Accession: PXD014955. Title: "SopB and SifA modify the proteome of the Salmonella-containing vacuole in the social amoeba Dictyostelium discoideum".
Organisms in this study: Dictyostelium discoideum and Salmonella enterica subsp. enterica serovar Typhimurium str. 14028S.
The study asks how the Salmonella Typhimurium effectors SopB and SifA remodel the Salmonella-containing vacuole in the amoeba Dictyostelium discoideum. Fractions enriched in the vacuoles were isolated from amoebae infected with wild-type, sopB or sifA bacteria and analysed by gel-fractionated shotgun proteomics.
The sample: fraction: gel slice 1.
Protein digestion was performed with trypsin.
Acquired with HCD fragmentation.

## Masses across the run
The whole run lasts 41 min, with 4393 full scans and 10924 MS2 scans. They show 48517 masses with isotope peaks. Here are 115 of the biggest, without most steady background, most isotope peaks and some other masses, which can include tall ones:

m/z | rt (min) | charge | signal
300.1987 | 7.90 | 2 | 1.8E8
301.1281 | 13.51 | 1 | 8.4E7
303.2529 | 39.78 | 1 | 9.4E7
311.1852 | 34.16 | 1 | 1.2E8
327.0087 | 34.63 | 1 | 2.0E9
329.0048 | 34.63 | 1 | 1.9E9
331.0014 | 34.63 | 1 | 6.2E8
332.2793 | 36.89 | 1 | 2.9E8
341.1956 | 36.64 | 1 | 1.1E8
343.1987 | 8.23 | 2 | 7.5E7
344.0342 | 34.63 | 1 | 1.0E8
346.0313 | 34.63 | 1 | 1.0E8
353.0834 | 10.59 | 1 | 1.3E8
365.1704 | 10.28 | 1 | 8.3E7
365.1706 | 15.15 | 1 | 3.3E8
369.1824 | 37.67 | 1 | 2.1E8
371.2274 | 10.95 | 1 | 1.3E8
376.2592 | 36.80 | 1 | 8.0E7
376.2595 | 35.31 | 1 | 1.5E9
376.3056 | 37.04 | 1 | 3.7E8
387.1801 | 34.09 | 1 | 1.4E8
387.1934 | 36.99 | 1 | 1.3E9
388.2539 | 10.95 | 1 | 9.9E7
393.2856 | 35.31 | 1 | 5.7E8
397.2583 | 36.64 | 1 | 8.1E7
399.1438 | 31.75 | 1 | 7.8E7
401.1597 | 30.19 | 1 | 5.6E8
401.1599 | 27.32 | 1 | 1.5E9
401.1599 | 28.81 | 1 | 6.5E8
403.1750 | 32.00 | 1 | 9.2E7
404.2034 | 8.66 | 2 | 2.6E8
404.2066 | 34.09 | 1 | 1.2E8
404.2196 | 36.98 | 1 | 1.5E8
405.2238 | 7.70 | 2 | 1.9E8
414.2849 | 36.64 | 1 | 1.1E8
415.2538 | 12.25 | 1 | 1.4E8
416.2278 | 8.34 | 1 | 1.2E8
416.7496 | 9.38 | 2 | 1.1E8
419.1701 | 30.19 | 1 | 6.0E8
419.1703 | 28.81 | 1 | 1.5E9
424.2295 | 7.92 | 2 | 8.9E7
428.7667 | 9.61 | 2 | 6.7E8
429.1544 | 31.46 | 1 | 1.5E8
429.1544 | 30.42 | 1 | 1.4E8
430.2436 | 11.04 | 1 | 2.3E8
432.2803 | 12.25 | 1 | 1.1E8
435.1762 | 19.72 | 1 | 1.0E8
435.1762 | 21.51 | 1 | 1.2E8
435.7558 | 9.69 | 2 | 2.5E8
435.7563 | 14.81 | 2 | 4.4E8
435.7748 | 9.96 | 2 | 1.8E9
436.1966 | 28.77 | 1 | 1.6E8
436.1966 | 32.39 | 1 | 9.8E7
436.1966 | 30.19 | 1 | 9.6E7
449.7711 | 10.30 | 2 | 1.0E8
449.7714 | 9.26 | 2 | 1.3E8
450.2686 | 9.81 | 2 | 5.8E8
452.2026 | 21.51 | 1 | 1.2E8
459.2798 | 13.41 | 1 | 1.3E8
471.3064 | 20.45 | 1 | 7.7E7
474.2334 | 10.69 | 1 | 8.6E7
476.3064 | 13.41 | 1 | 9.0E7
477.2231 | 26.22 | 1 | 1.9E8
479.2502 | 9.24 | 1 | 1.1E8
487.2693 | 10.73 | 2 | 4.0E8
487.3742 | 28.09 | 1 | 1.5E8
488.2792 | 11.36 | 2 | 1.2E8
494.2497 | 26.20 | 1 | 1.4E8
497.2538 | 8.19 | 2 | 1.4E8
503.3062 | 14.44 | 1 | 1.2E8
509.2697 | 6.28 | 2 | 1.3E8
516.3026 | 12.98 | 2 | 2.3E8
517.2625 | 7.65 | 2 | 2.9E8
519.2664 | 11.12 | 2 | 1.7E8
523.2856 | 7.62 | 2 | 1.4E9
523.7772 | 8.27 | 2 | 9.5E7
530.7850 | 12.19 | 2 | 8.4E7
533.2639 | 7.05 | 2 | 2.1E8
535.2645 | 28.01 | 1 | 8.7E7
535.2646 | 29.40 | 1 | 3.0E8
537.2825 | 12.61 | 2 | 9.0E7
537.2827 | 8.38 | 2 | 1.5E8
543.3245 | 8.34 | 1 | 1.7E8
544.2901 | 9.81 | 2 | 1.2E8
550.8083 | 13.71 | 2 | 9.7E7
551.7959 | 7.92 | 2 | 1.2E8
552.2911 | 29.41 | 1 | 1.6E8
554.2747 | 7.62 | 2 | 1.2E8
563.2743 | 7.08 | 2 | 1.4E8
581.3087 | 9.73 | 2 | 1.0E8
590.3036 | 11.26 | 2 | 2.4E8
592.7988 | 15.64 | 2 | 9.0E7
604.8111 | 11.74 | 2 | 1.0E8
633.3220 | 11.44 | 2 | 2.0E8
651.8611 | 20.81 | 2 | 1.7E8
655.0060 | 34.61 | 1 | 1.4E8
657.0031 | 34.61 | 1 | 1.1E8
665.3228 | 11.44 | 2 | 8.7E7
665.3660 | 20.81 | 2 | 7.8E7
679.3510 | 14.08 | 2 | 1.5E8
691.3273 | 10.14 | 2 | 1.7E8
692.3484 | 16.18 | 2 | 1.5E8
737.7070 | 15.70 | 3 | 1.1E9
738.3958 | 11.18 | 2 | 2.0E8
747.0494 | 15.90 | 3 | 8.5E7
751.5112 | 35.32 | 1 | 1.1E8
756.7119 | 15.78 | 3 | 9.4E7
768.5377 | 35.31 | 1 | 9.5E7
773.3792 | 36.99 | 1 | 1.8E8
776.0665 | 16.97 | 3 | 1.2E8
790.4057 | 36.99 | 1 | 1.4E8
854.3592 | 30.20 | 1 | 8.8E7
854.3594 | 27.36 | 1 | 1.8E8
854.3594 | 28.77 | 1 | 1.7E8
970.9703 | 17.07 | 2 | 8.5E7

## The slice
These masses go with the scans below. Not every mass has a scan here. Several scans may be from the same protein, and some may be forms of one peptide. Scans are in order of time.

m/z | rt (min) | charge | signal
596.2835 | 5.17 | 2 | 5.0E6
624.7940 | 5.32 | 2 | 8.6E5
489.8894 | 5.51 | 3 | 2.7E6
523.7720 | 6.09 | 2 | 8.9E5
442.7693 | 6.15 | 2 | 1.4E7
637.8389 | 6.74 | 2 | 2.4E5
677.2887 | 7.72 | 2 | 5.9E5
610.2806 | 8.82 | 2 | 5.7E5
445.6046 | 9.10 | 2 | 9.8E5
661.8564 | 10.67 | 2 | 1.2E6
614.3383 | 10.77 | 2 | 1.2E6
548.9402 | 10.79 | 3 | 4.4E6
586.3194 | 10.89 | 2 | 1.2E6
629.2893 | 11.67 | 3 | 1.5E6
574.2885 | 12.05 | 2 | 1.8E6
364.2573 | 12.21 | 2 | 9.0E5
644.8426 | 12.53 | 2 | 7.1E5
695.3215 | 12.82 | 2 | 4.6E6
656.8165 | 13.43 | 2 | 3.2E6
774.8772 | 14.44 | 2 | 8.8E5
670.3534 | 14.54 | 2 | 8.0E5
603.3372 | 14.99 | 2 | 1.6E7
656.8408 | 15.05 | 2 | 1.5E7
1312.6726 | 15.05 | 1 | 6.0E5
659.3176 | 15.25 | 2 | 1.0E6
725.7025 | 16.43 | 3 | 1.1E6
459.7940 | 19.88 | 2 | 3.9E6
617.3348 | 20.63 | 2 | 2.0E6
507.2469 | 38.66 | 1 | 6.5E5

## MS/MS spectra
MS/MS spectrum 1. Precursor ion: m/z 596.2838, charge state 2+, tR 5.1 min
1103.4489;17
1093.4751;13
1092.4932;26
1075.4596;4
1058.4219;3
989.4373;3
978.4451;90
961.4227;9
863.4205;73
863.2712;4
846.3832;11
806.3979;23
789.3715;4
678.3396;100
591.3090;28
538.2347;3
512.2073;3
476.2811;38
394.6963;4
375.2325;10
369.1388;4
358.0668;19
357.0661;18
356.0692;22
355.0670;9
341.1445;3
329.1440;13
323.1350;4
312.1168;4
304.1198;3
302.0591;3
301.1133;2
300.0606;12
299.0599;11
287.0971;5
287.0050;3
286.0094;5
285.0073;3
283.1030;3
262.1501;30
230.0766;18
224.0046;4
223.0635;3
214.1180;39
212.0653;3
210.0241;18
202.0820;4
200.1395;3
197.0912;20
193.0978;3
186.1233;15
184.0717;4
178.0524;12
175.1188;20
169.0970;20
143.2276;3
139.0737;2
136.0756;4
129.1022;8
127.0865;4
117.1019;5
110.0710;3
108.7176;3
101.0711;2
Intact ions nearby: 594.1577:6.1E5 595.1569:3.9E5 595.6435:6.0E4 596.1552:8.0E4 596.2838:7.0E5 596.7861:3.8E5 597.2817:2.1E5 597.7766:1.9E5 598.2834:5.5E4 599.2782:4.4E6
Shortlist:
1. VNDGQSDTISR	99%
Source protein: Myosin-2 heavy chain (mhcA, P08799)
Fragment assignments:
| m/z | ion |
|---|---|
| 175.1188 | y1 |
| 262.1501 | y2 |
| 375.2325 | y3 |
| 476.2811 | y4 |
| 591.3090 | y5 |
| 678.3396 | y6 |
| 806.3979 | y7 |
| 863.4205 | y8 |
| 978.4451 | y9 |
| 1092.4932 | y10 |
| 214.1180 | b2 |
| 329.1440 | b3 |
| 789.3715 | y7-NH3 |
| 394.6963 | y7-H2O++ |
| 961.4227 | y9-NH3 |
| 1075.4596 | y10-NH3 |
| 538.2347 | y10-NH3++ |
| 197.0912 | b2-NH3 |
| 312.1168 | b3-NH3 |
| 369.1388 | b4-NH3 |
| 186.1233 | a2 |
| 202.0820 | internal-ND-CO |
| 230.0766 | internal-ND |
| 287.0971 | internal-NDG |
| 301.1133 | internal-DGQ |
| 101.0711 | Q immonium |

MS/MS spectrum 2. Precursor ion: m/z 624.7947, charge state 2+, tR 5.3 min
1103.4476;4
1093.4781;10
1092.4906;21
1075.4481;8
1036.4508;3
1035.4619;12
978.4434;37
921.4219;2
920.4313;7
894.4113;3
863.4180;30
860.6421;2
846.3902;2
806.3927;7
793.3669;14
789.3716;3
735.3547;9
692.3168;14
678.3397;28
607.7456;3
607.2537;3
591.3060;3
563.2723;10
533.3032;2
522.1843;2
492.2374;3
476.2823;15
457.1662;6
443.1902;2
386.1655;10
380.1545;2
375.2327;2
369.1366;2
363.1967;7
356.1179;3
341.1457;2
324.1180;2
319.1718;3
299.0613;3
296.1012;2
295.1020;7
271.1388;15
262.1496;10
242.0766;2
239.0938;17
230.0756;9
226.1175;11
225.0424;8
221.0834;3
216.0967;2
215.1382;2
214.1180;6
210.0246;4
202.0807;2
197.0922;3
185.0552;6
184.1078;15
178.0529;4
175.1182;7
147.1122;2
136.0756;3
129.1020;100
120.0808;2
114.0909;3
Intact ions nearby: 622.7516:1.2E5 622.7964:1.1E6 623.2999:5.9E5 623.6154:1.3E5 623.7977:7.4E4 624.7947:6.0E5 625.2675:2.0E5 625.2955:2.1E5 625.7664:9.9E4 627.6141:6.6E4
Compared with scan 1, the neutral mass is about 57.02 Da heavier. Shared peaks include scan 1's y3, y4, y5, y6, y7, y8, y9 and y10. Moved by the same mass: that scan's b2 to 271.1388, b3 to 386.1655.
Shortlist:
1. (cam)-VNDGQSDTISR	80%
Source protein: Myosin-2 heavy chain (mhcA, P08799), if the peptide is right
Fragment assignments:
| m/z | ion |
|---|---|
| 175.1182 | y1 |
| 262.1496 | y2 |
| 375.2327 | y3 |
| 476.2823 | y4 |
| 591.3060 | y5 |
| 678.3397 | y6 |
| 806.3927 | y7 |
| 863.4180 | y8 |
| 978.4434 | y9 |
| 1092.4906 | y10 |
| 271.1388 | b2 |
| 386.1655 | b3 |
| 443.1902 | b4 |
| 789.3716 | y7-NH3 |
| 846.3902 | y8-NH3 |
| 369.1366 | b3-NH3 |
| 129.1020 | a1 |
| 202.0807 | internal-ND-CO |
| 215.1382 | internal-TI |
| 216.0967 | internal-QS |
| 230.0756 | internal-ND |

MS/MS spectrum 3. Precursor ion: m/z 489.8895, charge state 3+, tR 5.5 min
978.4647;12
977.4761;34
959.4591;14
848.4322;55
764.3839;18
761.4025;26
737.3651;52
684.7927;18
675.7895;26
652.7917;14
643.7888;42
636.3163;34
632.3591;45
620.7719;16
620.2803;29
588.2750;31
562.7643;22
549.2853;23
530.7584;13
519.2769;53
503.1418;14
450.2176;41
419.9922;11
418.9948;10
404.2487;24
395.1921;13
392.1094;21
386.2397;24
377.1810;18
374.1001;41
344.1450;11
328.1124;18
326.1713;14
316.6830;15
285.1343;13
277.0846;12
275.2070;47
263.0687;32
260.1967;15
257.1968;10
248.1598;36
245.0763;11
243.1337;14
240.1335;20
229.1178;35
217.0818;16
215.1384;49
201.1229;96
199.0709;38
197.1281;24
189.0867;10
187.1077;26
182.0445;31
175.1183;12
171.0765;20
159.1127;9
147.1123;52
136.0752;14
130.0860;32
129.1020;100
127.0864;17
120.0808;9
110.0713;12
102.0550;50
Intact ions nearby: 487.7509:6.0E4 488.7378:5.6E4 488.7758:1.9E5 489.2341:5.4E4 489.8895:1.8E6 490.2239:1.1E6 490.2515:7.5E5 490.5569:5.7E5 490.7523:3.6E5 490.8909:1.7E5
Shortlist:
1. VEDM(ox)ESELDEKK	99%
Source protein: Myosin-2 heavy chain (mhcA, P08799)
Fragment assignments:
| m/z | ion |
|---|---|
| 147.1123 | y1 |
| 275.2070 | y2 |
| 404.2487 | y3 |
| 519.2769 | y4 |
| 632.3591 | y5 |
| 316.6830 | y5++ |
| 761.4025 | y6 |
| 848.4322 | y7 |
| 977.4761 | y8 |
| 562.7643 | y9++ |
| 684.7927 | y11++ |
| 229.1178 | b2 |
| 344.1450 | b3 |
| 129.1020 | y1-H2O |
| 130.0860 | y1-NH3 |
| 257.1968 | y2-H2O |
| 386.2397 | y3-H2O |
| 959.4591 | y8-H2O |
| 530.7584 | y9-CH4SO++ |
| 652.7917 | y11-CH4SO++ |
| 675.7895 | y11-H2O++ |
| 201.1229 | a2 |
| 374.1001 | internal-EDM(ox)-H2O |
| 392.1094 | internal-EDM(ox) |
| 102.0550 | E immonium |

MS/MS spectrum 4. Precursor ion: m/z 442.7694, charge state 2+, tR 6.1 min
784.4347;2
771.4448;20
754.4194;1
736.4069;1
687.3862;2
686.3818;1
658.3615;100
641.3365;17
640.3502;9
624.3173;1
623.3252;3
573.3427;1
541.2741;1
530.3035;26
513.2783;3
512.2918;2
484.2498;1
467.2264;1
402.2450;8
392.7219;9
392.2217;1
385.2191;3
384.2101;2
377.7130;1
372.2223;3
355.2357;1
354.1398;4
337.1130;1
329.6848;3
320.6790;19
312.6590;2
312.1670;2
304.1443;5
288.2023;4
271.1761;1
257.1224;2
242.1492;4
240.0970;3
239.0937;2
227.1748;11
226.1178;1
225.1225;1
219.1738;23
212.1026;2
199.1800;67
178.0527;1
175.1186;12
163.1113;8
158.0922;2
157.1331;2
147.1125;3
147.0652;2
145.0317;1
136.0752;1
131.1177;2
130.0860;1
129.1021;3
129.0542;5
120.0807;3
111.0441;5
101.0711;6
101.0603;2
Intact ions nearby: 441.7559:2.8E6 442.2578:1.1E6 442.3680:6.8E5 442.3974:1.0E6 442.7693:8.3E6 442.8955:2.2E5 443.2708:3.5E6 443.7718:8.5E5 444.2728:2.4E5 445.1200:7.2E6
Shortlist:
1. IIQQNLR	99%
Source protein: Myosin-2 heavy chain (mhcA, P08799)
Fragment assignments:
| m/z | ion |
|---|---|
| 175.1186 | y1 |
| 288.2023 | y2 |
| 402.2450 | y3 |
| 530.3035 | y4 |
| 658.3615 | y5 |
| 329.6848 | y5++ |
| 771.4448 | y6 |
| 227.1748 | b2 |
| 355.2357 | b3 |
| 158.0922 | y1-NH3 |
| 271.1761 | y2-NH3 |
| 385.2191 | y3-NH3 |
| 512.2918 | y4-H2O |
| 513.2783 | y4-NH3 |
| 641.3365 | y5-NH3 |
| 754.4194 | y6-NH3 |
| 377.7130 | y6-NH3++ |
| 199.1800 | a2 |
| 242.1492 | internal-IQ |
| 257.1224 | internal-QQ |
| 484.2498 | internal-IQQN |
| 101.0711 | Q immonium |

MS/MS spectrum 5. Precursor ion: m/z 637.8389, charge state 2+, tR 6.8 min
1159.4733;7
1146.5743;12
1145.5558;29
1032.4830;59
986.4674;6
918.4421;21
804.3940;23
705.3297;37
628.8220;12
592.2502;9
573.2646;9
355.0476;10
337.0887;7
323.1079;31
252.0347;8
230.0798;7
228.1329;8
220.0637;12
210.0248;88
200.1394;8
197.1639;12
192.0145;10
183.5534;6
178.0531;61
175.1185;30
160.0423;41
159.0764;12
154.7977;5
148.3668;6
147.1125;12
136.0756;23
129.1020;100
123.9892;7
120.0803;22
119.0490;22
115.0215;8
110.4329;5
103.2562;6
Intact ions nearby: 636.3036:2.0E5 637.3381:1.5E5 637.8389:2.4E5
Shortlist:
1. KINNVLC(cam)QER as its M+1 isotope	99%
Source protein: Myosin-2 heavy chain (mhcA, P08799)
Fragment assignments:
| m/z | ion |
|---|---|
| 175.1185 | y1 |
| 592.2502 | y4 |
| 705.3297 | y5 |
| 804.3940 | y6 |
| 918.4421 | y7 |
| 1032.4830 | y8 |
| 1145.5558 | y9 |
| 628.8220 | p-NH3++ |

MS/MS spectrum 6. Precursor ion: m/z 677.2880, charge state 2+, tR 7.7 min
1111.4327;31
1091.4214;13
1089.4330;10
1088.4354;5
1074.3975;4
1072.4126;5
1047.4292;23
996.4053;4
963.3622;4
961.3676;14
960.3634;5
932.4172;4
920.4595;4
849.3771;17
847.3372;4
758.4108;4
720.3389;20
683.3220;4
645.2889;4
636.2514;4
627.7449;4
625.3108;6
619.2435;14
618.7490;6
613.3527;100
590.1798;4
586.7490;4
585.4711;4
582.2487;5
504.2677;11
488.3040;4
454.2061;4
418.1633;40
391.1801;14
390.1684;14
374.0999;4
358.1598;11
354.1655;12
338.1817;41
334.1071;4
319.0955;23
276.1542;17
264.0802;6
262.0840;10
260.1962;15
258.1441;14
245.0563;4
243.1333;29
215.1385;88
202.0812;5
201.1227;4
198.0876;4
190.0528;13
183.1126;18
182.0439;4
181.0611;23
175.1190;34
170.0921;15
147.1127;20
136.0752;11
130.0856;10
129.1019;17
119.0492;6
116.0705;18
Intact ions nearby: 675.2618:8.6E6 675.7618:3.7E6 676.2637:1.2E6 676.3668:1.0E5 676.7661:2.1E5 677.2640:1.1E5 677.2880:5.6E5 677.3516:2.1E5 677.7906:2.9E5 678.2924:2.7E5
Shortlist:
1. VE(me)DM(ox)ESELDEK	90%
Source protein: Myosin-2 heavy chain (mhcA, P08799)
Fragment assignments:
| m/z | ion |
|---|---|
| 147.1127 | y1 |
| 276.1542 | y2 |
| 391.1801 | y3 |
| 504.2677 | y4 |
| 720.3389 | y6 |
| 849.3771 | y7 |
| 996.4053 | y8 |
| 1111.4327 | y9 |
| 627.7449 | y10++ |
| 243.1333 | b2 |
| 358.1598 | b3 |
| 129.1019 | y1-H2O |
| 130.0856 | y1-NH3 |
| 258.1441 | y2-H2O |
| 932.4172 | y8-CH4SO |
| 618.7490 | y10-H2O++ |
| 619.2435 | y10-NH3++ |
| 215.1385 | a2 |
| 645.2889 | p-CH4SO++ |

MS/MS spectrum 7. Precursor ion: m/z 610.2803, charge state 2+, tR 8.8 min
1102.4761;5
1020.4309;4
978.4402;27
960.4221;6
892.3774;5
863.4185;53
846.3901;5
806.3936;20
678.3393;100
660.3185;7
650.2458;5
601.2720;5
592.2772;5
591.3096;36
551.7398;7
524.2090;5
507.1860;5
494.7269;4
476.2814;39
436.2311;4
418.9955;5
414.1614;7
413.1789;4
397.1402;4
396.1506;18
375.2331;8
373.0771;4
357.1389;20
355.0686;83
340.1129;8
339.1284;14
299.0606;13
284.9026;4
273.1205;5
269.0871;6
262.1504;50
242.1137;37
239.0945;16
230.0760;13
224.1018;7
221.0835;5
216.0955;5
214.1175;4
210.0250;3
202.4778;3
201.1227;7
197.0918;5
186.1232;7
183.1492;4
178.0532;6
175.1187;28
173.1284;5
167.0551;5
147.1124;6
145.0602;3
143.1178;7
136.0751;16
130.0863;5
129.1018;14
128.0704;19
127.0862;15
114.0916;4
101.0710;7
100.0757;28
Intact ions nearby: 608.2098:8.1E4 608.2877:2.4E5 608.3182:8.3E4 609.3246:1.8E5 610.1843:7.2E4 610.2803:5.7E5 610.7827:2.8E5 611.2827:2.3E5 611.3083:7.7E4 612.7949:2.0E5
Against scan 1, this peptide measures about 27.99 Da heavier. Shared peaks include scan 1's y2, y3, y4, y5, y6, y7, y8 and y9. Shifted by that mass: scan 1's b2 to 242.1137, b3 to 357.1389.
Shortlist:
1. (fo)-VNDGQSDTISR	70%
Source protein: Myosin-2 heavy chain (mhcA, P08799), if the peptide is right
Fragment assignments:
| m/z | ion |
|---|---|
| 175.1187 | y1 |
| 262.1504 | y2 |
| 375.2331 | y3 |
| 476.2814 | y4 |
| 591.3096 | y5 |
| 678.3393 | y6 |
| 806.3936 | y7 |
| 863.4185 | y8 |
| 978.4402 | y9 |
| 128.0704 | b1 |
| 242.1137 | b2 |
| 357.1389 | b3 |
| 414.1614 | b4 |
| 846.3901 | y8-NH3 |
| 224.1018 | b2-H2O |
| 339.1284 | b3-H2O |
| 340.1129 | b3-NH3 |
| 396.1506 | b4-H2O |
| 524.2090 | b5-H2O |
| 100.0757 | a1 |
| 214.1175 | a2 |
| 601.2720 | p-H2O++ |
| 173.1284 | internal-IS-CO |
| 201.1227 | internal-IS |
| 216.0955 | internal-QS |
| 230.0760 | internal-ND |
| 273.1205 | internal-GQS |
| 101.0710 | Q immonium |

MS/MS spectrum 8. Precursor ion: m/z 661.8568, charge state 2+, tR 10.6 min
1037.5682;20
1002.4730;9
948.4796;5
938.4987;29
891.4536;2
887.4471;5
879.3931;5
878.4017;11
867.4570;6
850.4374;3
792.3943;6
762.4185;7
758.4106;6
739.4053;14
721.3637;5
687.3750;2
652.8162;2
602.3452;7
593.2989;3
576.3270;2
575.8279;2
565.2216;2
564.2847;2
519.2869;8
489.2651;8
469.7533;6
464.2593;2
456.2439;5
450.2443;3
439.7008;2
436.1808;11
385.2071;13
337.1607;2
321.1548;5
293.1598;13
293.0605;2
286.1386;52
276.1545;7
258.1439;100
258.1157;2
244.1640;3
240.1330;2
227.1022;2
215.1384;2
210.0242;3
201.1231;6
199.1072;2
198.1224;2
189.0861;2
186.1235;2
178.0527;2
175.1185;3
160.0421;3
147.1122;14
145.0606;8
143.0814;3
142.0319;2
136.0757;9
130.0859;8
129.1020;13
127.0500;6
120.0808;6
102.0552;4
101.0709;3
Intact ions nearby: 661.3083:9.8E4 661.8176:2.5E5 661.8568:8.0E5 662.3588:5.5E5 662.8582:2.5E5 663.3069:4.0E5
Shortlist:
1. (cam)-DLVAQHLNVEK	60%
2. D(cam)LVAQHLNVEK	30%
The fragments leave the site open.
Source protein: Myosin-2 heavy chain (mhcA, P08799)
Fragment assignments (best match):
| m/z | ion |
|---|---|
| 147.1122 | y1 |
| 276.1545 | y2 |
| 489.2651 | y4 |
| 602.3452 | y5 |
| 739.4053 | y6 |
| 867.4570 | y7 |
| 938.4987 | y8 |
| 469.7533 | y8++ |
| 1037.5682 | y9 |
| 519.2869 | y9++ |
| 575.8279 | y10++ |
| 286.1386 | b2 |
| 385.2071 | b3 |
| 456.2439 | b4 |
| 721.3637 | b6 |
| 948.4796 | b8 |
| 129.1020 | y1-H2O |
| 130.0859 | y1-NH3 |
| 293.1598 | y5-NH3++ |
| 850.4374 | y7-NH3 |
| 145.0606 | a1 |
| 258.1439 | a2 |
| 337.1607 | internal-AQH |
| 450.2443 | internal-AQHL |
| 464.2593 | internal-HLNV |
| 101.0709 | Q immonium |
| 102.0552 | E immonium |
| 576.3270 | y10++ isotope |

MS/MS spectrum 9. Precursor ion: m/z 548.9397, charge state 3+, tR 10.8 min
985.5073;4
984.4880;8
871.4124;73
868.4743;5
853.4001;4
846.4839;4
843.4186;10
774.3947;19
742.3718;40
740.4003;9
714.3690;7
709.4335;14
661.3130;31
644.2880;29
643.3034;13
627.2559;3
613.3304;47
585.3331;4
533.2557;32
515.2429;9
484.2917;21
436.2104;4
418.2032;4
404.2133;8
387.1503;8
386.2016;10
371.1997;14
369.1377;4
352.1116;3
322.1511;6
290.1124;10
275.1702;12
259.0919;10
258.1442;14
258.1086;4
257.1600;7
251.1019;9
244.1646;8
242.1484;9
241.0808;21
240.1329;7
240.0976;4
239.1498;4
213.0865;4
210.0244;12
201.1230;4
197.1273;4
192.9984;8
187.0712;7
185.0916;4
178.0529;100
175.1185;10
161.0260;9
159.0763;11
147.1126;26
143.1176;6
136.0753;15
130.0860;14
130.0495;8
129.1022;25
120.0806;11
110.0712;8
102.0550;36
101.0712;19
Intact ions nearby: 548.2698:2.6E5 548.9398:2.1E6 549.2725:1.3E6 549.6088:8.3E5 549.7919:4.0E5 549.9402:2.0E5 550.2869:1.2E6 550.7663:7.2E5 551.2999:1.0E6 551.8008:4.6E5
Shortlist:
1. VRDLEEELQEEQK	99%
Source protein: Myosin-2 heavy chain (mhcA, P08799)
Fragment assignments:
| m/z | ion |
|---|---|
| 147.1126 | y1 |
| 275.1702 | y2 |
| 404.2133 | y3 |
| 533.2557 | y4 |
| 661.3130 | y5 |
| 774.3947 | y6 |
| 371.1997 | b3 |
| 484.2917 | b4 |
| 613.3304 | b5 |
| 742.3718 | b6 |
| 871.4124 | b7 |
| 436.2104 | b7++ |
| 984.4880 | b8 |
| 129.1022 | y1-H2O |
| 130.0860 | y1-NH3 |
| 257.1600 | y2-H2O |
| 258.1442 | y2-NH3 |
| 386.2016 | y3-H2O |
| 515.2429 | y4-H2O |
| 643.3034 | y5-H2O |
| 644.2880 | y5-NH3 |
| 322.1511 | y5-H2O++ |
| 239.1498 | b2-NH3 |
| 120.0806 | b2-NH3++ |
| 853.4001 | b7-H2O |
| 585.3331 | a5 |
| 843.4186 | a7 |
| 240.0976 | internal-QE-H2O |
| 241.0808 | internal-EE-H2O |
| 242.1484 | internal-LQ |
| 258.1086 | internal-QE |
| 259.0919 | internal-EE |
| 369.1377 | internal-QEE-H2O |
| 387.1503 | internal-QEE |
| 101.0712 | Q immonium |
| 102.0550 | E immonium |

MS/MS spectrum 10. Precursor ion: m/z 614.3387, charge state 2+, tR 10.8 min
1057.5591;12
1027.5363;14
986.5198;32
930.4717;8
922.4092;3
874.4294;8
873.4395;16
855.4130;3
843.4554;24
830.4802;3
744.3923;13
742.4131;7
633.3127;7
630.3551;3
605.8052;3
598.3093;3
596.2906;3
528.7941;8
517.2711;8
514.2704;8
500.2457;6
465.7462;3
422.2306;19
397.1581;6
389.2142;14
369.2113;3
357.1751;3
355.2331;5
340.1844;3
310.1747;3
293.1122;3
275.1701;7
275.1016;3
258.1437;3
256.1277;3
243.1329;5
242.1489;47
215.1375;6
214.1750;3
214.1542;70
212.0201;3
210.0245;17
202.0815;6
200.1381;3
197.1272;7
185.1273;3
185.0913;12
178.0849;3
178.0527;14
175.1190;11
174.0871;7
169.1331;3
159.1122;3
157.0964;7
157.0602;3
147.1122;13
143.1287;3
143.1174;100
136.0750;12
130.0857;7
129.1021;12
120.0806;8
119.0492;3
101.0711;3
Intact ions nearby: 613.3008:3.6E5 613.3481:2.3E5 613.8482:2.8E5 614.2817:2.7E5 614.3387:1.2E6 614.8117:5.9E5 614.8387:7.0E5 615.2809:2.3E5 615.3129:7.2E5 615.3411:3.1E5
Shortlist:
1. (cam)-LALENLQNQK	85%
Source protein: Myosin-2 heavy chain (mhcA, P08799)
Fragment assignments:
| m/z | ion |
|---|---|
| 147.1122 | y1 |
| 275.1701 | y2 |
| 389.2142 | y3 |
| 517.2711 | y4 |
| 630.3551 | y5 |
| 744.3923 | y6 |
| 873.4395 | y7 |
| 986.5198 | y8 |
| 1057.5591 | y9 |
| 242.1489 | b2 |
| 355.2331 | b3 |
| 129.1021 | y1-H2O |
| 130.0857 | y1-NH3 |
| 258.1437 | y2-NH3 |
| 500.2457 | y4-NH3 |
| 143.1174 | a1 |
| 214.1542 | a2 |
| 185.1273 | internal-AL |
| 215.1375 | internal-LE-CO |
| 243.1329 | internal-LE |
| 357.1751 | internal-LEN |
| 101.0711 | Q immonium |

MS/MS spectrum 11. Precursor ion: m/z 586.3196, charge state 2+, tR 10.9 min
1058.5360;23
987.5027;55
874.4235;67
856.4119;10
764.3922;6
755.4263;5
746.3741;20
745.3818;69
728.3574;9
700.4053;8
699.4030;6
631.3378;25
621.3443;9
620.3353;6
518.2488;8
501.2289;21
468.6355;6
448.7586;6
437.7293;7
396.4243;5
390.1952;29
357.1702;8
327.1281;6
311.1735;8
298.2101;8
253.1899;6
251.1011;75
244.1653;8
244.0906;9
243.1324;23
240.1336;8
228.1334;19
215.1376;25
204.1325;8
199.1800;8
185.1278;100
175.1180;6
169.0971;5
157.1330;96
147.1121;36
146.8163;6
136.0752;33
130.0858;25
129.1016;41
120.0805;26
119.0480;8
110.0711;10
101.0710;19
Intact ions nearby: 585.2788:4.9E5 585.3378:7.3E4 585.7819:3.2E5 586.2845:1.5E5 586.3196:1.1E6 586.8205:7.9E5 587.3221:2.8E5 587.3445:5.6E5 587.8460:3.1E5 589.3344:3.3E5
Shortlist:
1. LALENLQNQ(deam)K	85%
2. LALENLQN(deam)QK	15%
The fragments leave the site open.
Source protein: Myosin-2 heavy chain (mhcA, P08799)
Fragment assignments (best match):
| m/z | ion |
|---|---|
| 147.1121 | y1 |
| 390.1952 | y3 |
| 518.2488 | y4 |
| 631.3378 | y5 |
| 745.3818 | y6 |
| 874.4235 | y7 |
| 987.5027 | y8 |
| 1058.5360 | y9 |
| 185.1278 | b2 |
| 298.2101 | b3 |
| 129.1016 | y1-H2O |
| 130.0858 | y1-NH3 |
| 501.2289 | y4-NH3 |
| 728.3574 | y6-NH3 |
| 856.4119 | y7-H2O |
| 157.1330 | a2 |
| 215.1376 | internal-LE-CO |
| 228.1334 | internal-NL |
| 243.1324 | internal-LE |
| 244.0906 | internal-EN |
| 101.0710 | Q immonium |

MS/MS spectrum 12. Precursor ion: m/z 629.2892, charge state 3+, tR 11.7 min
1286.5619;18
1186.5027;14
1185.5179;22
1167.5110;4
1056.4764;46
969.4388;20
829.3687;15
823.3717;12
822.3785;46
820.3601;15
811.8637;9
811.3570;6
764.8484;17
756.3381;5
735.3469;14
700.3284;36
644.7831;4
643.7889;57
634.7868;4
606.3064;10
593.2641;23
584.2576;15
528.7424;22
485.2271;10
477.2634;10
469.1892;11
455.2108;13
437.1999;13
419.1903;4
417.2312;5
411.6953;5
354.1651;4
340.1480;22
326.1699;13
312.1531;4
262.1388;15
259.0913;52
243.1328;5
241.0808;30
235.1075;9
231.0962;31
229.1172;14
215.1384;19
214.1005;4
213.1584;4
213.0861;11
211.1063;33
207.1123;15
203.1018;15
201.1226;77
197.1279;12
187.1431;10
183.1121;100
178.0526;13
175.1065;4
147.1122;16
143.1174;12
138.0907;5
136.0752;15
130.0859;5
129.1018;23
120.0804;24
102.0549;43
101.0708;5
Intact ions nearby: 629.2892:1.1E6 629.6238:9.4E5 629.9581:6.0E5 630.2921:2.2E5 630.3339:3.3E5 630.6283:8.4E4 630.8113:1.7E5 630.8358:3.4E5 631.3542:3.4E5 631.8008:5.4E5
Shortlist:
1. EVEELTESFSEESKDK	99%
Source protein: Myosin-2 heavy chain (mhcA, P08799)
Fragment assignments:
| m/z | ion |
|---|---|
| 147.1122 | y1 |
| 262.1388 | y2 |
| 477.2634 | y4 |
| 606.3064 | y5 |
| 735.3469 | y6 |
| 822.3785 | y7 |
| 411.6953 | y7++ |
| 969.4388 | y8 |
| 485.2271 | y8++ |
| 1056.4764 | y9 |
| 528.7424 | y9++ |
| 1185.5179 | y10 |
| 593.2641 | y10++ |
| 1286.5619 | y11 |
| 643.7889 | y11++ |
| 700.3284 | y12++ |
| 764.8484 | y13++ |
| 829.3687 | y14++ |
| 229.1172 | b2 |
| 129.1018 | y1-H2O |
| 130.0859 | y1-NH3 |
| 1167.5110 | y10-H2O |
| 584.2576 | y10-H2O++ |
| 634.7868 | y11-H2O++ |
| 756.3381 | y13-NH3++ |
| 820.3601 | y14-H2O++ |
| 211.1063 | b2-H2O |
| 340.1480 | b3-H2O |
| 469.1892 | b4-H2O |
| 102.0549 | a1 |
| 201.1226 | a2 |
| 187.1431 | internal-LT-CO |
| 197.1279 | internal-LT-H2O |
| 203.1018 | internal-TE-CO |
| 207.1123 | internal-SF-CO |
| 213.0861 | internal-TE-H2O |
| 215.1384 | internal-LT |
| 231.0962 | internal-TE |
| 235.1075 | internal-SF |
| 241.0808 | internal-EE-H2O |
| 243.1328 | internal-EL |
| 259.0913 | internal-EE |
| 120.0804 | F immonium |

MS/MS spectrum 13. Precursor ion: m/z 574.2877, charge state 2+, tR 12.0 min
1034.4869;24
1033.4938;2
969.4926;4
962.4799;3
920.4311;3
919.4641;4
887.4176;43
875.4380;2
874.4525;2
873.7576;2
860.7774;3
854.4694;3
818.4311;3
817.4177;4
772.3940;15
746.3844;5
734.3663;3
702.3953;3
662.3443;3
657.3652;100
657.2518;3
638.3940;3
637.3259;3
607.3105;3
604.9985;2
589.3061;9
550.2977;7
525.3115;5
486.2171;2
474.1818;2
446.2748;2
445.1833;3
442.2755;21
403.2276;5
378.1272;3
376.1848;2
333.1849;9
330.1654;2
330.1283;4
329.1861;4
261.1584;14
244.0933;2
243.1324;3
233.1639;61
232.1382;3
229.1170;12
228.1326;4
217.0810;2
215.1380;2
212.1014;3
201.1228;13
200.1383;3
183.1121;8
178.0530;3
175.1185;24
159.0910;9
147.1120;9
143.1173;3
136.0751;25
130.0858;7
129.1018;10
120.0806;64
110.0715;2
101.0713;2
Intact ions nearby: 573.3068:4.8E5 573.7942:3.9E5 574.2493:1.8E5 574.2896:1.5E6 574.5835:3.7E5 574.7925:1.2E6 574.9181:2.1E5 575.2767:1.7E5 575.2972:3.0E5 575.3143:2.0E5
Shortlist:
1. LFN(deam)DPNIASR	90%
Source protein: Myosin-2 heavy chain (mhcA, P08799)
Fragment assignments:
| m/z | ion |
|---|---|
| 175.1185 | y1 |
| 333.1849 | y3 |
| 446.2748 | y4 |
| 657.3652 | y6 |
| 329.1861 | y6++ |
| 772.3940 | y7 |
| 887.4176 | y8 |
| 1034.4869 | y9 |
| 261.1584 | b2 |
| 376.1848 | b3 |
| 474.1818 | b4-NH3 |
| 233.1639 | a2 |
| 200.1383 | internal-NI-CO |
| 212.1014 | internal-PN |
| 228.1326 | internal-NI |
| 378.1272 | internal-FN(deam)D |
| 120.0806 | F immonium |

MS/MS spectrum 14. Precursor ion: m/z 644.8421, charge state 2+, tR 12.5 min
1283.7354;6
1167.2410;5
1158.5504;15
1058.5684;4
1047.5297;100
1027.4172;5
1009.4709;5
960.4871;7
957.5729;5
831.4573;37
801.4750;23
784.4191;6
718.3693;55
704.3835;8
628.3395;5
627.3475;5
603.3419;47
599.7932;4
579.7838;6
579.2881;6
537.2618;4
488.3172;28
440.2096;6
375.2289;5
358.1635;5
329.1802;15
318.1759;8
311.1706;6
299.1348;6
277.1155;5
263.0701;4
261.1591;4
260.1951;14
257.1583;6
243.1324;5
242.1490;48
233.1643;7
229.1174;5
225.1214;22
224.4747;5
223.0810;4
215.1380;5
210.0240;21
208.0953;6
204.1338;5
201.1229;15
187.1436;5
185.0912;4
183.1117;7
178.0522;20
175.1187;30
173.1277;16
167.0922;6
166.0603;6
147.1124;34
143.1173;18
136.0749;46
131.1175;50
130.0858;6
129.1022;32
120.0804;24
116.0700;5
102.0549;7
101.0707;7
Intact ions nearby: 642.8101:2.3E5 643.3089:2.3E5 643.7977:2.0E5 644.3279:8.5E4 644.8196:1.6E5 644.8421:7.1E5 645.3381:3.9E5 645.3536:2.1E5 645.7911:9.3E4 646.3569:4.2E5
Shortlist:
1. LQSELDDLTVR	99%
Source protein: Myosin-2 heavy chain (mhcA, P08799)
Fragment assignments:
| m/z | ion |
|---|---|
| 175.1187 | y1 |
| 375.2289 | y3 |
| 488.3172 | y4 |
| 603.3419 | y5 |
| 718.3693 | y6 |
| 831.4573 | y7 |
| 960.4871 | y8 |
| 1047.5297 | y9 |
| 242.1490 | b2 |
| 329.1802 | b3 |
| 257.1583 | y2-NH3 |
| 1158.5504 | y10-NH3 |
| 579.2881 | y10-H2O++ |
| 579.7838 | y10-NH3++ |
| 225.1214 | b2-NH3 |
| 311.1706 | b3-H2O |
| 440.2096 | b4-H2O |
| 173.1277 | internal-TV-CO |
| 183.1117 | internal-TV-H2O |
| 187.1436 | internal-LT-CO |
| 201.1229 | internal-TV |
| 215.1380 | internal-LT |
| 229.1174 | internal-LD |
| 243.1324 | internal-EL |
| 101.0707 | Q immonium |
| 102.0549 | E immonium |

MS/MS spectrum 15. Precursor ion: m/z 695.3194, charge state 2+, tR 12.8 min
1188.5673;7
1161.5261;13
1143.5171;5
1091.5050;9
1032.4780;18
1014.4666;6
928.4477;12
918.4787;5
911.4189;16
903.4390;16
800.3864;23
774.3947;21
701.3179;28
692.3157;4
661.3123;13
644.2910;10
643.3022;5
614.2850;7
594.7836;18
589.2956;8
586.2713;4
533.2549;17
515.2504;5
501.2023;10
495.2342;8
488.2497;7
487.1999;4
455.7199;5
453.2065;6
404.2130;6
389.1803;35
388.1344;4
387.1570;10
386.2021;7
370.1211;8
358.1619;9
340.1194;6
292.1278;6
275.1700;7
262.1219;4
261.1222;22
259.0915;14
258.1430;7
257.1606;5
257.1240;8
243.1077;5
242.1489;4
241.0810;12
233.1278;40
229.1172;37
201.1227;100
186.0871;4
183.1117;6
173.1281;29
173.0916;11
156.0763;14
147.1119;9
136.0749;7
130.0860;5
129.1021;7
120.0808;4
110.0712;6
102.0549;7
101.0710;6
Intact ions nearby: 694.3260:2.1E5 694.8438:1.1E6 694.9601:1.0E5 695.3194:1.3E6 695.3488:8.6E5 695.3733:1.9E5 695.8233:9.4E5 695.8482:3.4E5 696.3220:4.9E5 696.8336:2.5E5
Against scan 9, this peptide measures about 255.17 Da lighter. Shared peaks include scan 9's y1, y2, y3, y4, y5 and y6. Shifted by that mass: scan 9's b4 to 229.1172 (b2 here), b5 to 358.1619 (b3 here), b6 to 487.1999 (b4 here).
Shortlist:
1. DLEEELQEEQK	99%
Source protein: Myosin-2 heavy chain (mhcA, P08799)
Fragment assignments:
| m/z | ion |
|---|---|
| 147.1119 | y1 |
| 275.1700 | y2 |
| 404.2130 | y3 |
| 533.2549 | y4 |
| 661.3123 | y5 |
| 774.3947 | y6 |
| 903.4390 | y7 |
| 1032.4780 | y8 |
| 1161.5261 | y9 |
| 229.1172 | b2 |
| 358.1619 | b3 |
| 487.1999 | b4 |
| 129.1021 | y1-H2O |
| 130.0860 | y1-NH3 |
| 257.1606 | y2-H2O |
| 258.1430 | y2-NH3 |
| 386.2021 | y3-H2O |
| 643.3022 | y5-H2O |
| 644.2910 | y5-NH3 |
| 1014.4666 | y8-H2O |
| 1143.5171 | y9-H2O |
| 201.1227 | a2 |
| 241.0810 | internal-EE-H2O |
| 242.1489 | internal-LQ |
| 259.0915 | internal-EE |
| 370.1211 | internal-EEE-H2O |
| 388.1344 | internal-EEE |
| 101.0710 | Q immonium |
| 102.0549 | E immonium |

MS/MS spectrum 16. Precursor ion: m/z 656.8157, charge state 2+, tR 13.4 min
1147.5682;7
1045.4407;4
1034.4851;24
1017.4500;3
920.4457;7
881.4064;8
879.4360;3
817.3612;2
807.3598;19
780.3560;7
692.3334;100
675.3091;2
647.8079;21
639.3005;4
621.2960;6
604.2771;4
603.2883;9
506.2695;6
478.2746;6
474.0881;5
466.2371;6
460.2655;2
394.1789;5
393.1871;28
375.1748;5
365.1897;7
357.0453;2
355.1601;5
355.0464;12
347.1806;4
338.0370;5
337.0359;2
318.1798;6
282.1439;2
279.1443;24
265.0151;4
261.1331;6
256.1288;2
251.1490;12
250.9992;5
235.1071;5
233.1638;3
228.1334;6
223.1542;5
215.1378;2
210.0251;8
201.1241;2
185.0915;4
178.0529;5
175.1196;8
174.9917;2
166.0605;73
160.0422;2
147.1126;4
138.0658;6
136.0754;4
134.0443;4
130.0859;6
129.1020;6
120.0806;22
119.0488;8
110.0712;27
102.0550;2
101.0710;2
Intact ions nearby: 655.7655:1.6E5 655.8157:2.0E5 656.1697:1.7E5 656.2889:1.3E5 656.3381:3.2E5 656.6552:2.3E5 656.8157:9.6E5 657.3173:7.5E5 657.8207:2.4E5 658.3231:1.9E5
Shortlist:
1. (fo)-HLNIDPEQYR	90%
Source protein: Myosin-2 heavy chain (mhcA, P08799)
Fragment assignments:
| m/z | ion |
|---|---|
| 175.1196 | y1 |
| 466.2371 | y3 |
| 692.3334 | y5 |
| 807.3598 | y6 |
| 920.4457 | y7 |
| 1034.4851 | y8 |
| 1147.5682 | y9 |
| 166.0605 | b1 |
| 279.1443 | b2 |
| 393.1871 | b3 |
| 506.2695 | b4 |
| 621.2960 | b5 |
| 675.3091 | y5-NH3 |
| 1017.4500 | y8-NH3 |
| 261.1331 | b2-H2O |
| 375.1748 | b3-H2O |
| 603.2883 | b5-H2O |
| 138.0658 | a1 |
| 251.1490 | a2 |
| 365.1897 | a3 |
| 478.2746 | a4 |
| 647.8079 | p-H2O++ |
| 228.1334 | internal-LN |
| 355.1601 | internal-PEQ |
| 101.0710 | Q immonium |
| 102.0550 | E immonium |
| 110.0712 | H immonium |
| 136.0754 | Y immonium |

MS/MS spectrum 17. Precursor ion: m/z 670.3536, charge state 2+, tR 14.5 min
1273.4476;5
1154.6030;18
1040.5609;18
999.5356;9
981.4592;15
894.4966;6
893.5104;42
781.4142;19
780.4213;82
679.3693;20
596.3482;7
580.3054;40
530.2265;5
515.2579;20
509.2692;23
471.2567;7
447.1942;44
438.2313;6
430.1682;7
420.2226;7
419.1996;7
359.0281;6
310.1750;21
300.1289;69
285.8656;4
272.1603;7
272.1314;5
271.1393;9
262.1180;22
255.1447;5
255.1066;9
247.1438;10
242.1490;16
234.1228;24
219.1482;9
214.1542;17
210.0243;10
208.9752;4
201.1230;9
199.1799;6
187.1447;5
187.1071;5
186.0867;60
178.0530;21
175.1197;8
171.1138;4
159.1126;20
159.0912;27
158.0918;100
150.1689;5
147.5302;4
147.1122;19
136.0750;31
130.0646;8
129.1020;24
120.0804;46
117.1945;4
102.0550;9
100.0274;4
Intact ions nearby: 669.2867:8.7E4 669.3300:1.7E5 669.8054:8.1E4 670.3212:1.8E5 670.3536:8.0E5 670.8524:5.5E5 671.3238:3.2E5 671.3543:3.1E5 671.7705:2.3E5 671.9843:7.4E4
Shortlist:
1. (cam)-GANFITVAAQYK	70%
Source protein: Myosin-2 heavy chain (mhcA, P08799), if the peptide is right
Fragment assignments:
| m/z | ion |
|---|---|
| 147.1122 | y1 |
| 310.1750 | y2 |
| 438.2313 | y3 |
| 509.2692 | y4 |
| 580.3054 | y5 |
| 679.3693 | y6 |
| 780.4213 | y7 |
| 893.5104 | y8 |
| 1040.5609 | y9 |
| 1154.6030 | y10 |
| 186.0867 | b2 |
| 300.1289 | b3 |
| 447.1942 | b4 |
| 129.1020 | y1-H2O |
| 420.2226 | y3-H2O |
| 430.1682 | b4-NH3 |
| 158.0918 | a2 |
| 272.1314 | a3 |
| 419.1996 | a4 |
| 171.1138 | internal-VA |
| 201.1230 | internal-TV |
| 234.1228 | internal-NF-CO |
| 242.1490 | internal-VAA |
| 262.1180 | internal-NF |
| 271.1393 | internal-AAQ |
| 272.1603 | internal-TVA |
| 120.0804 | F immonium |
| 136.0750 | Y immonium |

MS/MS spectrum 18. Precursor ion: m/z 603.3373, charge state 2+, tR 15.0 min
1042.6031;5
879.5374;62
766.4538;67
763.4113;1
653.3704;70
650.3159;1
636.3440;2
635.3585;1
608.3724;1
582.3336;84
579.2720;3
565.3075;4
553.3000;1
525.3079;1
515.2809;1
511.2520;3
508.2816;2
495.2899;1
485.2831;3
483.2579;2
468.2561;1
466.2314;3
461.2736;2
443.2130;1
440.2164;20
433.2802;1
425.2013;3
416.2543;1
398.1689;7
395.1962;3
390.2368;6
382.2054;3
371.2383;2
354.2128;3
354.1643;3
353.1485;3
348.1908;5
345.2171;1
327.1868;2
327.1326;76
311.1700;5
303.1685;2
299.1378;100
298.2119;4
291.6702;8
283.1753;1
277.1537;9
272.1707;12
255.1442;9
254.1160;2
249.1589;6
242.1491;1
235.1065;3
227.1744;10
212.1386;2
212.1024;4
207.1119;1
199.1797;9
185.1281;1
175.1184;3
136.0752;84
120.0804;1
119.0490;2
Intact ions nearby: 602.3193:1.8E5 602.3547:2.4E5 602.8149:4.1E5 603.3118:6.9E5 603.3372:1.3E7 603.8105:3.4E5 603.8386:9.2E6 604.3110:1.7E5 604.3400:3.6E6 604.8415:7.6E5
Shortlist:
1. YYLLAPNVPR	99%
Source protein: Myosin-2 heavy chain (mhcA, P08799)
Fragment assignments:
| m/z | ion |
|---|---|
| 175.1184 | y1 |
| 272.1707 | y2 |
| 371.2383 | y3 |
| 485.2831 | y4 |
| 582.3336 | y5 |
| 291.6702 | y5++ |
| 653.3704 | y6 |
| 327.1868 | y6++ |
| 766.4538 | y7 |
| 879.5374 | y8 |
| 1042.6031 | y9 |
| 327.1326 | b2 |
| 440.2164 | b3 |
| 553.3000 | b4 |
| 255.1442 | y2-NH3 |
| 354.2128 | y3-NH3 |
| 468.2561 | y4-NH3 |
| 565.3075 | y5-NH3 |
| 636.3440 | y6-NH3 |
| 299.1378 | a2 |
| 525.3079 | a4 |
| 185.1281 | internal-LA |
| 199.1797 | internal-LL-CO |
| 212.1024 | internal-PN |
| 227.1744 | internal-LL |
| 249.1589 | internal-YL-CO |
| 277.1537 | internal-YL |
| 298.2119 | internal-LLA |
| 311.1700 | internal-PNV |
| 382.2054 | internal-APNV |
| 390.2368 | internal-YLL |
| 461.2736 | internal-YLLA |
| 136.0752 | Y immonium |

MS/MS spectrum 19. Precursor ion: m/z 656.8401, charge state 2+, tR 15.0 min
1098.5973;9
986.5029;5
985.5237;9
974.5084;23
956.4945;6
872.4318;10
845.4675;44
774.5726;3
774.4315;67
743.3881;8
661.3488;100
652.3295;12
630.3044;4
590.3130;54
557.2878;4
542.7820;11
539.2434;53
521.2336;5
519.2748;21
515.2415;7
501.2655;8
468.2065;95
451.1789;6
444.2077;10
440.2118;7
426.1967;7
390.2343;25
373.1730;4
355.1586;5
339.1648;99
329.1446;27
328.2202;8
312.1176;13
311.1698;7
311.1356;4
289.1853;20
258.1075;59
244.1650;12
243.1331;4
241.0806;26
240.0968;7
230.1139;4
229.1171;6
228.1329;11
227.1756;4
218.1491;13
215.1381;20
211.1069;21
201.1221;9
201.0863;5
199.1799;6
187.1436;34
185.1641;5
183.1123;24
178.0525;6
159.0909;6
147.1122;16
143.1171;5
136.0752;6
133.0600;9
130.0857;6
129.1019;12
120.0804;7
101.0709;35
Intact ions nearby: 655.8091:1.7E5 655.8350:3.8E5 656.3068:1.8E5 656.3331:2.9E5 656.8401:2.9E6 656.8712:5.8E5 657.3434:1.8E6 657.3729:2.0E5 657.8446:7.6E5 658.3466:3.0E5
Shortlist:
1. (pyro)-QVQEALAAETAAK	99%
Source protein: Myosin-2 heavy chain (mhcA, P08799)
Fragment assignments:
| m/z | ion |
|---|---|
| 147.1122 | y1 |
| 218.1491 | y2 |
| 289.1853 | y3 |
| 390.2343 | y4 |
| 519.2748 | y5 |
| 590.3130 | y6 |
| 661.3488 | y7 |
| 774.4315 | y8 |
| 845.4675 | y9 |
| 974.5084 | y10 |
| 211.1069 | b2 |
| 339.1648 | b3 |
| 468.2065 | b4 |
| 539.2434 | b5 |
| 652.3295 | b6 |
| 129.1019 | y1-H2O |
| 130.0857 | y1-NH3 |
| 201.1221 | y2-NH3 |
| 501.2655 | y5-H2O |
| 956.4945 | y10-H2O |
| 542.7820 | y11-H2O++ |
| 451.1789 | b4-NH3 |
| 521.2336 | b5-H2O |
| 183.1123 | a2 |
| 311.1698 | a3 |
| 440.2118 | a4 |
| 201.0863 | internal-EA |
| 228.1329 | internal-VQ |
| 230.1139 | internal-QE-CO |
| 240.0968 | internal-QE-H2O |
| 258.1075 | internal-QE |
| 311.1356 | internal-QEA-H2O |
| 329.1446 | internal-QEA |
| 373.1730 | internal-AAET |
| 101.0709 | Q immonium |

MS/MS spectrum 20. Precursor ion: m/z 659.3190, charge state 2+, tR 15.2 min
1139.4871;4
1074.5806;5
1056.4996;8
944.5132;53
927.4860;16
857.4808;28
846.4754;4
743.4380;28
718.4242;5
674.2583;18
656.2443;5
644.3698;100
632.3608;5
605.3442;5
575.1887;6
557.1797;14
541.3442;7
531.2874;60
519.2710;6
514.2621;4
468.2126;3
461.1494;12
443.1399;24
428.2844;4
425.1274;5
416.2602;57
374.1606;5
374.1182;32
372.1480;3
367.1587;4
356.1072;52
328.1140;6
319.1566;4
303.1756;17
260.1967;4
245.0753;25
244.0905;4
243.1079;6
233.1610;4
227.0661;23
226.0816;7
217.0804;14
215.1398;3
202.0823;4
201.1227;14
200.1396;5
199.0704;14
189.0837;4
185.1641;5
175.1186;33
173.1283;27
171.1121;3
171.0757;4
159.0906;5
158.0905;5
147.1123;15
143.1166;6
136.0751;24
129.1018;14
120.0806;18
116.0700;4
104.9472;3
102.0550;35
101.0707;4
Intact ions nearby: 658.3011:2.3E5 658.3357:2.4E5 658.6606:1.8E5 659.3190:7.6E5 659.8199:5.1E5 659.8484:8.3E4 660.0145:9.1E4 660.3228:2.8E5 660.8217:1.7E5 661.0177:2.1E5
Shortlist:
1. (fo)-DTESNVLDLQR	85%
Source protein: Myosin-2 heavy chain (mhcA, P08799)
Fragment assignments:
| m/z | ion |
|---|---|
| 175.1186 | y1 |
| 303.1756 | y2 |
| 416.2602 | y3 |
| 531.2874 | y4 |
| 644.3698 | y5 |
| 743.4380 | y6 |
| 857.4808 | y7 |
| 944.5132 | y8 |
| 245.0753 | b2 |
| 374.1182 | b3 |
| 461.1494 | b4 |
| 575.1887 | b5 |
| 674.2583 | b6 |
| 158.0905 | y1-NH3 |
| 514.2621 | y4-NH3 |
| 927.4860 | y8-NH3 |
| 227.0661 | b2-H2O |
| 356.1072 | b3-H2O |
| 443.1399 | b4-H2O |
| 557.1797 | b5-H2O |
| 656.2443 | b6-H2O |
| 217.0804 | a2 |
| 202.0823 | internal-SN |
| 101.0707 | Q immonium |
| 102.0550 | E immonium |

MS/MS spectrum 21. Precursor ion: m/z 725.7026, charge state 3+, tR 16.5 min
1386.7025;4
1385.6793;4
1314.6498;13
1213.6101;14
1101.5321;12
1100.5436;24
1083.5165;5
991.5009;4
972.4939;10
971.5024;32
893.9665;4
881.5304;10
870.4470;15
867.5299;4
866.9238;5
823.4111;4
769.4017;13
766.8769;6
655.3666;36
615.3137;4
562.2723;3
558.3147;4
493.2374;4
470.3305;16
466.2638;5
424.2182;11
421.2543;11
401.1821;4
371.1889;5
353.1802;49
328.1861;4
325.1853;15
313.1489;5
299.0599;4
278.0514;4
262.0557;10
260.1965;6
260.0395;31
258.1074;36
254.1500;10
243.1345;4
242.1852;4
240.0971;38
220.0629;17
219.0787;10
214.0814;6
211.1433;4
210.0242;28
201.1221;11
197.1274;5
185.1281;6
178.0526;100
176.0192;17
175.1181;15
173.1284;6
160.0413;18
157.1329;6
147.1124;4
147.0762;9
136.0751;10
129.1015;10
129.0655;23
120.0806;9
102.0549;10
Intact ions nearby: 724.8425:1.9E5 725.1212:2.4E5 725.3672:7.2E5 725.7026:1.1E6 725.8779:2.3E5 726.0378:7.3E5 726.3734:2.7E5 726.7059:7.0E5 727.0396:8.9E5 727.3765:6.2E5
Shortlist:
1. EQLASLM(ox)ATLETTNPHFVR as its M+1 isotope	99%
Source protein: Myosin-2 heavy chain (mhcA, P08799)
Fragment assignments:
| m/z | ion |
|---|---|
| 175.1181 | y1 |
| 421.2543 | y3 |
| 558.3147 | y4 |
| 655.3666 | y5 |
| 328.1861 | y5++ |
| 769.4017 | y6 |
| 870.4470 | y7 |
| 971.5024 | y8 |
| 1100.5436 | y9 |
| 1213.6101 | y10 |
| 766.8769 | y13++ |
| 823.4111 | y14++ |
| 866.9238 | y15++ |
| 258.1074 | b2 |
| 371.1889 | b3 |
| 1083.5165 | y9-NH3 |
| 240.0971 | b2-H2O |
| 353.1802 | b3-H2O |
| 424.2182 | b4-H2O |
| 991.5009 | b18-H2O++ |
| 102.0549 | a1 |
| 157.1329 | internal-LA-CO |
| 173.1284 | internal-SL-CO |
| 185.1281 | internal-LA |
| 201.1221 | internal-SL |
| 219.0787 | internal-M(ox)A |
| 243.1345 | internal-LE |
| 313.1489 | internal-TNP |
| 120.0806 | F immonium |

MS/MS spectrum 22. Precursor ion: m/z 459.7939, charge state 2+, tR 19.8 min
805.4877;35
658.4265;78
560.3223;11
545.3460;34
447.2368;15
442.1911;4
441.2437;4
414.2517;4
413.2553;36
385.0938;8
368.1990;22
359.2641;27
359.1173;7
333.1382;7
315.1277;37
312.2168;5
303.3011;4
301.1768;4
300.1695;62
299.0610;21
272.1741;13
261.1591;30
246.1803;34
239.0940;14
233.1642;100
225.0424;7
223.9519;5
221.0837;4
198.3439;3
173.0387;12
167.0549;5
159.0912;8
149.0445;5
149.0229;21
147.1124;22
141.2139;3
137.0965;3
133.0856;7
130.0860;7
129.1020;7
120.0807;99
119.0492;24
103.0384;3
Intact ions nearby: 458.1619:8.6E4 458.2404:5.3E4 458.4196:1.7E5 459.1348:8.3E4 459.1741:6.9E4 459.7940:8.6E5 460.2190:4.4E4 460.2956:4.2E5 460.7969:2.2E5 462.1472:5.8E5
Shortlist:
1. LFLWLVK	98%
Source protein: Myosin-2 heavy chain (mhcA, P08799)
Fragment assignments:
| m/z | ion |
|---|---|
| 147.1124 | y1 |
| 246.1803 | y2 |
| 359.2641 | y3 |
| 545.3460 | y4 |
| 658.4265 | y5 |
| 805.4877 | y6 |
| 261.1591 | b2 |
| 560.3223 | b4 |
| 129.1020 | y1-H2O |
| 130.0860 | y1-NH3 |
| 233.1642 | a2 |
| 272.1741 | internal-LW-CO |
| 300.1695 | internal-LW |
| 413.2553 | internal-LWL |
| 447.2368 | internal-FLW |
| 120.0807 | F immonium |
| 159.0912 | W immonium |

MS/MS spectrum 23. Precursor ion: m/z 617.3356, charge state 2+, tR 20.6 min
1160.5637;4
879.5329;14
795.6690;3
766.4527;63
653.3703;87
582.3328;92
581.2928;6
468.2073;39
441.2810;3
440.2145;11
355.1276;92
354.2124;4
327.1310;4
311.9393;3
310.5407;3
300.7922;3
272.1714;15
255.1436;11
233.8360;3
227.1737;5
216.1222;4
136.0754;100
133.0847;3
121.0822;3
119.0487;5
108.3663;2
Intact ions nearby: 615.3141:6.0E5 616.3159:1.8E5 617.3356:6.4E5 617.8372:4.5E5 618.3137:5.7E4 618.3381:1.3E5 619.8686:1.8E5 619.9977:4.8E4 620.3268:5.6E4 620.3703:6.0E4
Against scan 18, the neutral mass is about 28.00 Da heavier. Recurring here: that scan's y2, y5, y6, y7 and y8. Moved by the same mass: that scan's b2 to 355.1276, b3 to 468.2073, b4 to 581.2928.
Shortlist:
1. (fo)-YYLLAPNVPR	90%
Source protein: Myosin-2 heavy chain (mhcA, P08799)
Fragment assignments:
| m/z | ion |
|---|---|
| 272.1714 | y2 |
| 582.3328 | y5 |
| 653.3703 | y6 |
| 766.4527 | y7 |
| 879.5329 | y8 |
| 355.1276 | b2 |
| 468.2073 | b3 |
| 581.2928 | b4 |
| 255.1436 | y2-NH3 |
| 354.2124 | y3-NH3 |
| 327.1310 | a2 |
| 440.2145 | a3 |
| 227.1737 | internal-LL |
| 136.0754 | Y immonium |

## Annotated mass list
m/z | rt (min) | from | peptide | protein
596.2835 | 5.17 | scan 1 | VNDGQSDTISR | mhcA
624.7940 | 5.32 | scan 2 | (cam)-VNDGQSDTISR (uncertain) | mhcA, if the peptide is right
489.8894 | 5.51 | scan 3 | VEDM(ox)ESELDEKK | mhcA
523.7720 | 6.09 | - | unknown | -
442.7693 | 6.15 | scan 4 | IIQQNLR | mhcA
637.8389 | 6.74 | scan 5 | KINNVLC(cam)QER as its M+1 isotope | mhcA
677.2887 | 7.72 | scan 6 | VE(me)DM(ox)ESELDEK | mhcA
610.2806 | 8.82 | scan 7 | (fo)-VNDGQSDTISR (uncertain) | mhcA, if the peptide is right
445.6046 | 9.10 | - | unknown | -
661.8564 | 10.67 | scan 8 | (cam)-DLVAQHLNVEK (site uncertain) | mhcA
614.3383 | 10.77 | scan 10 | (cam)-LALENLQNQK | mhcA
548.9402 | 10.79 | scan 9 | VRDLEEELQEEQK | mhcA
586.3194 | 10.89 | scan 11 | LALENLQNQ(deam)K (site uncertain) | mhcA
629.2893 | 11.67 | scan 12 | EVEELTESFSEESKDK | mhcA
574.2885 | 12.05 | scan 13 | LFN(deam)DPNIASR | mhcA
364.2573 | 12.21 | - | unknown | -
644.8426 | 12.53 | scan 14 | LQSELDDLTVR | mhcA
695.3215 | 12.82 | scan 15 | DLEEELQEEQK | mhcA
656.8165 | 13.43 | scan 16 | (fo)-HLNIDPEQYR | mhcA
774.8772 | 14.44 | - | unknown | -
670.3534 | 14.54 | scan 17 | (cam)-GANFITVAAQYK (uncertain) | mhcA, if the peptide is right
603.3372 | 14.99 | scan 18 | YYLLAPNVPR | mhcA
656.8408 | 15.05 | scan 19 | (pyro)-QVQEALAAETAAK | mhcA
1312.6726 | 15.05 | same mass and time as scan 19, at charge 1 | (pyro)-QVQEALAAETAAK | mhcA
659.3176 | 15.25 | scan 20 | (fo)-DTESNVLDLQR | mhcA
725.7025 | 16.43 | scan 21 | EQLASLM(ox)ATLETTNPHFVR as its M+1 isotope | mhcA
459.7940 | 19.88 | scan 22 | LFLWLVK | mhcA
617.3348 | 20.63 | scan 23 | (fo)-YYLLAPNVPR | mhcA
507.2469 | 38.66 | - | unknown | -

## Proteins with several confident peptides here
- Scans 1, 3, 4, 5, 6, 8, 9, 10, 11, 12, 13, 14, 15, 16, 18, 19, 20, 21, 22 and 23: 18 peptides of Myosin-2 heavy chain (mhcA, P08799). These scans cover residues 403-413, 429-445, 611-620, 636-654, 705-714, 729-738, 794-800, 860-870, 900-921, 928-940, 962-972, 983-998, 1008-1018 and 1042-1054 of its 2116 residues. Scans 2, 7 and 17 may belong here too.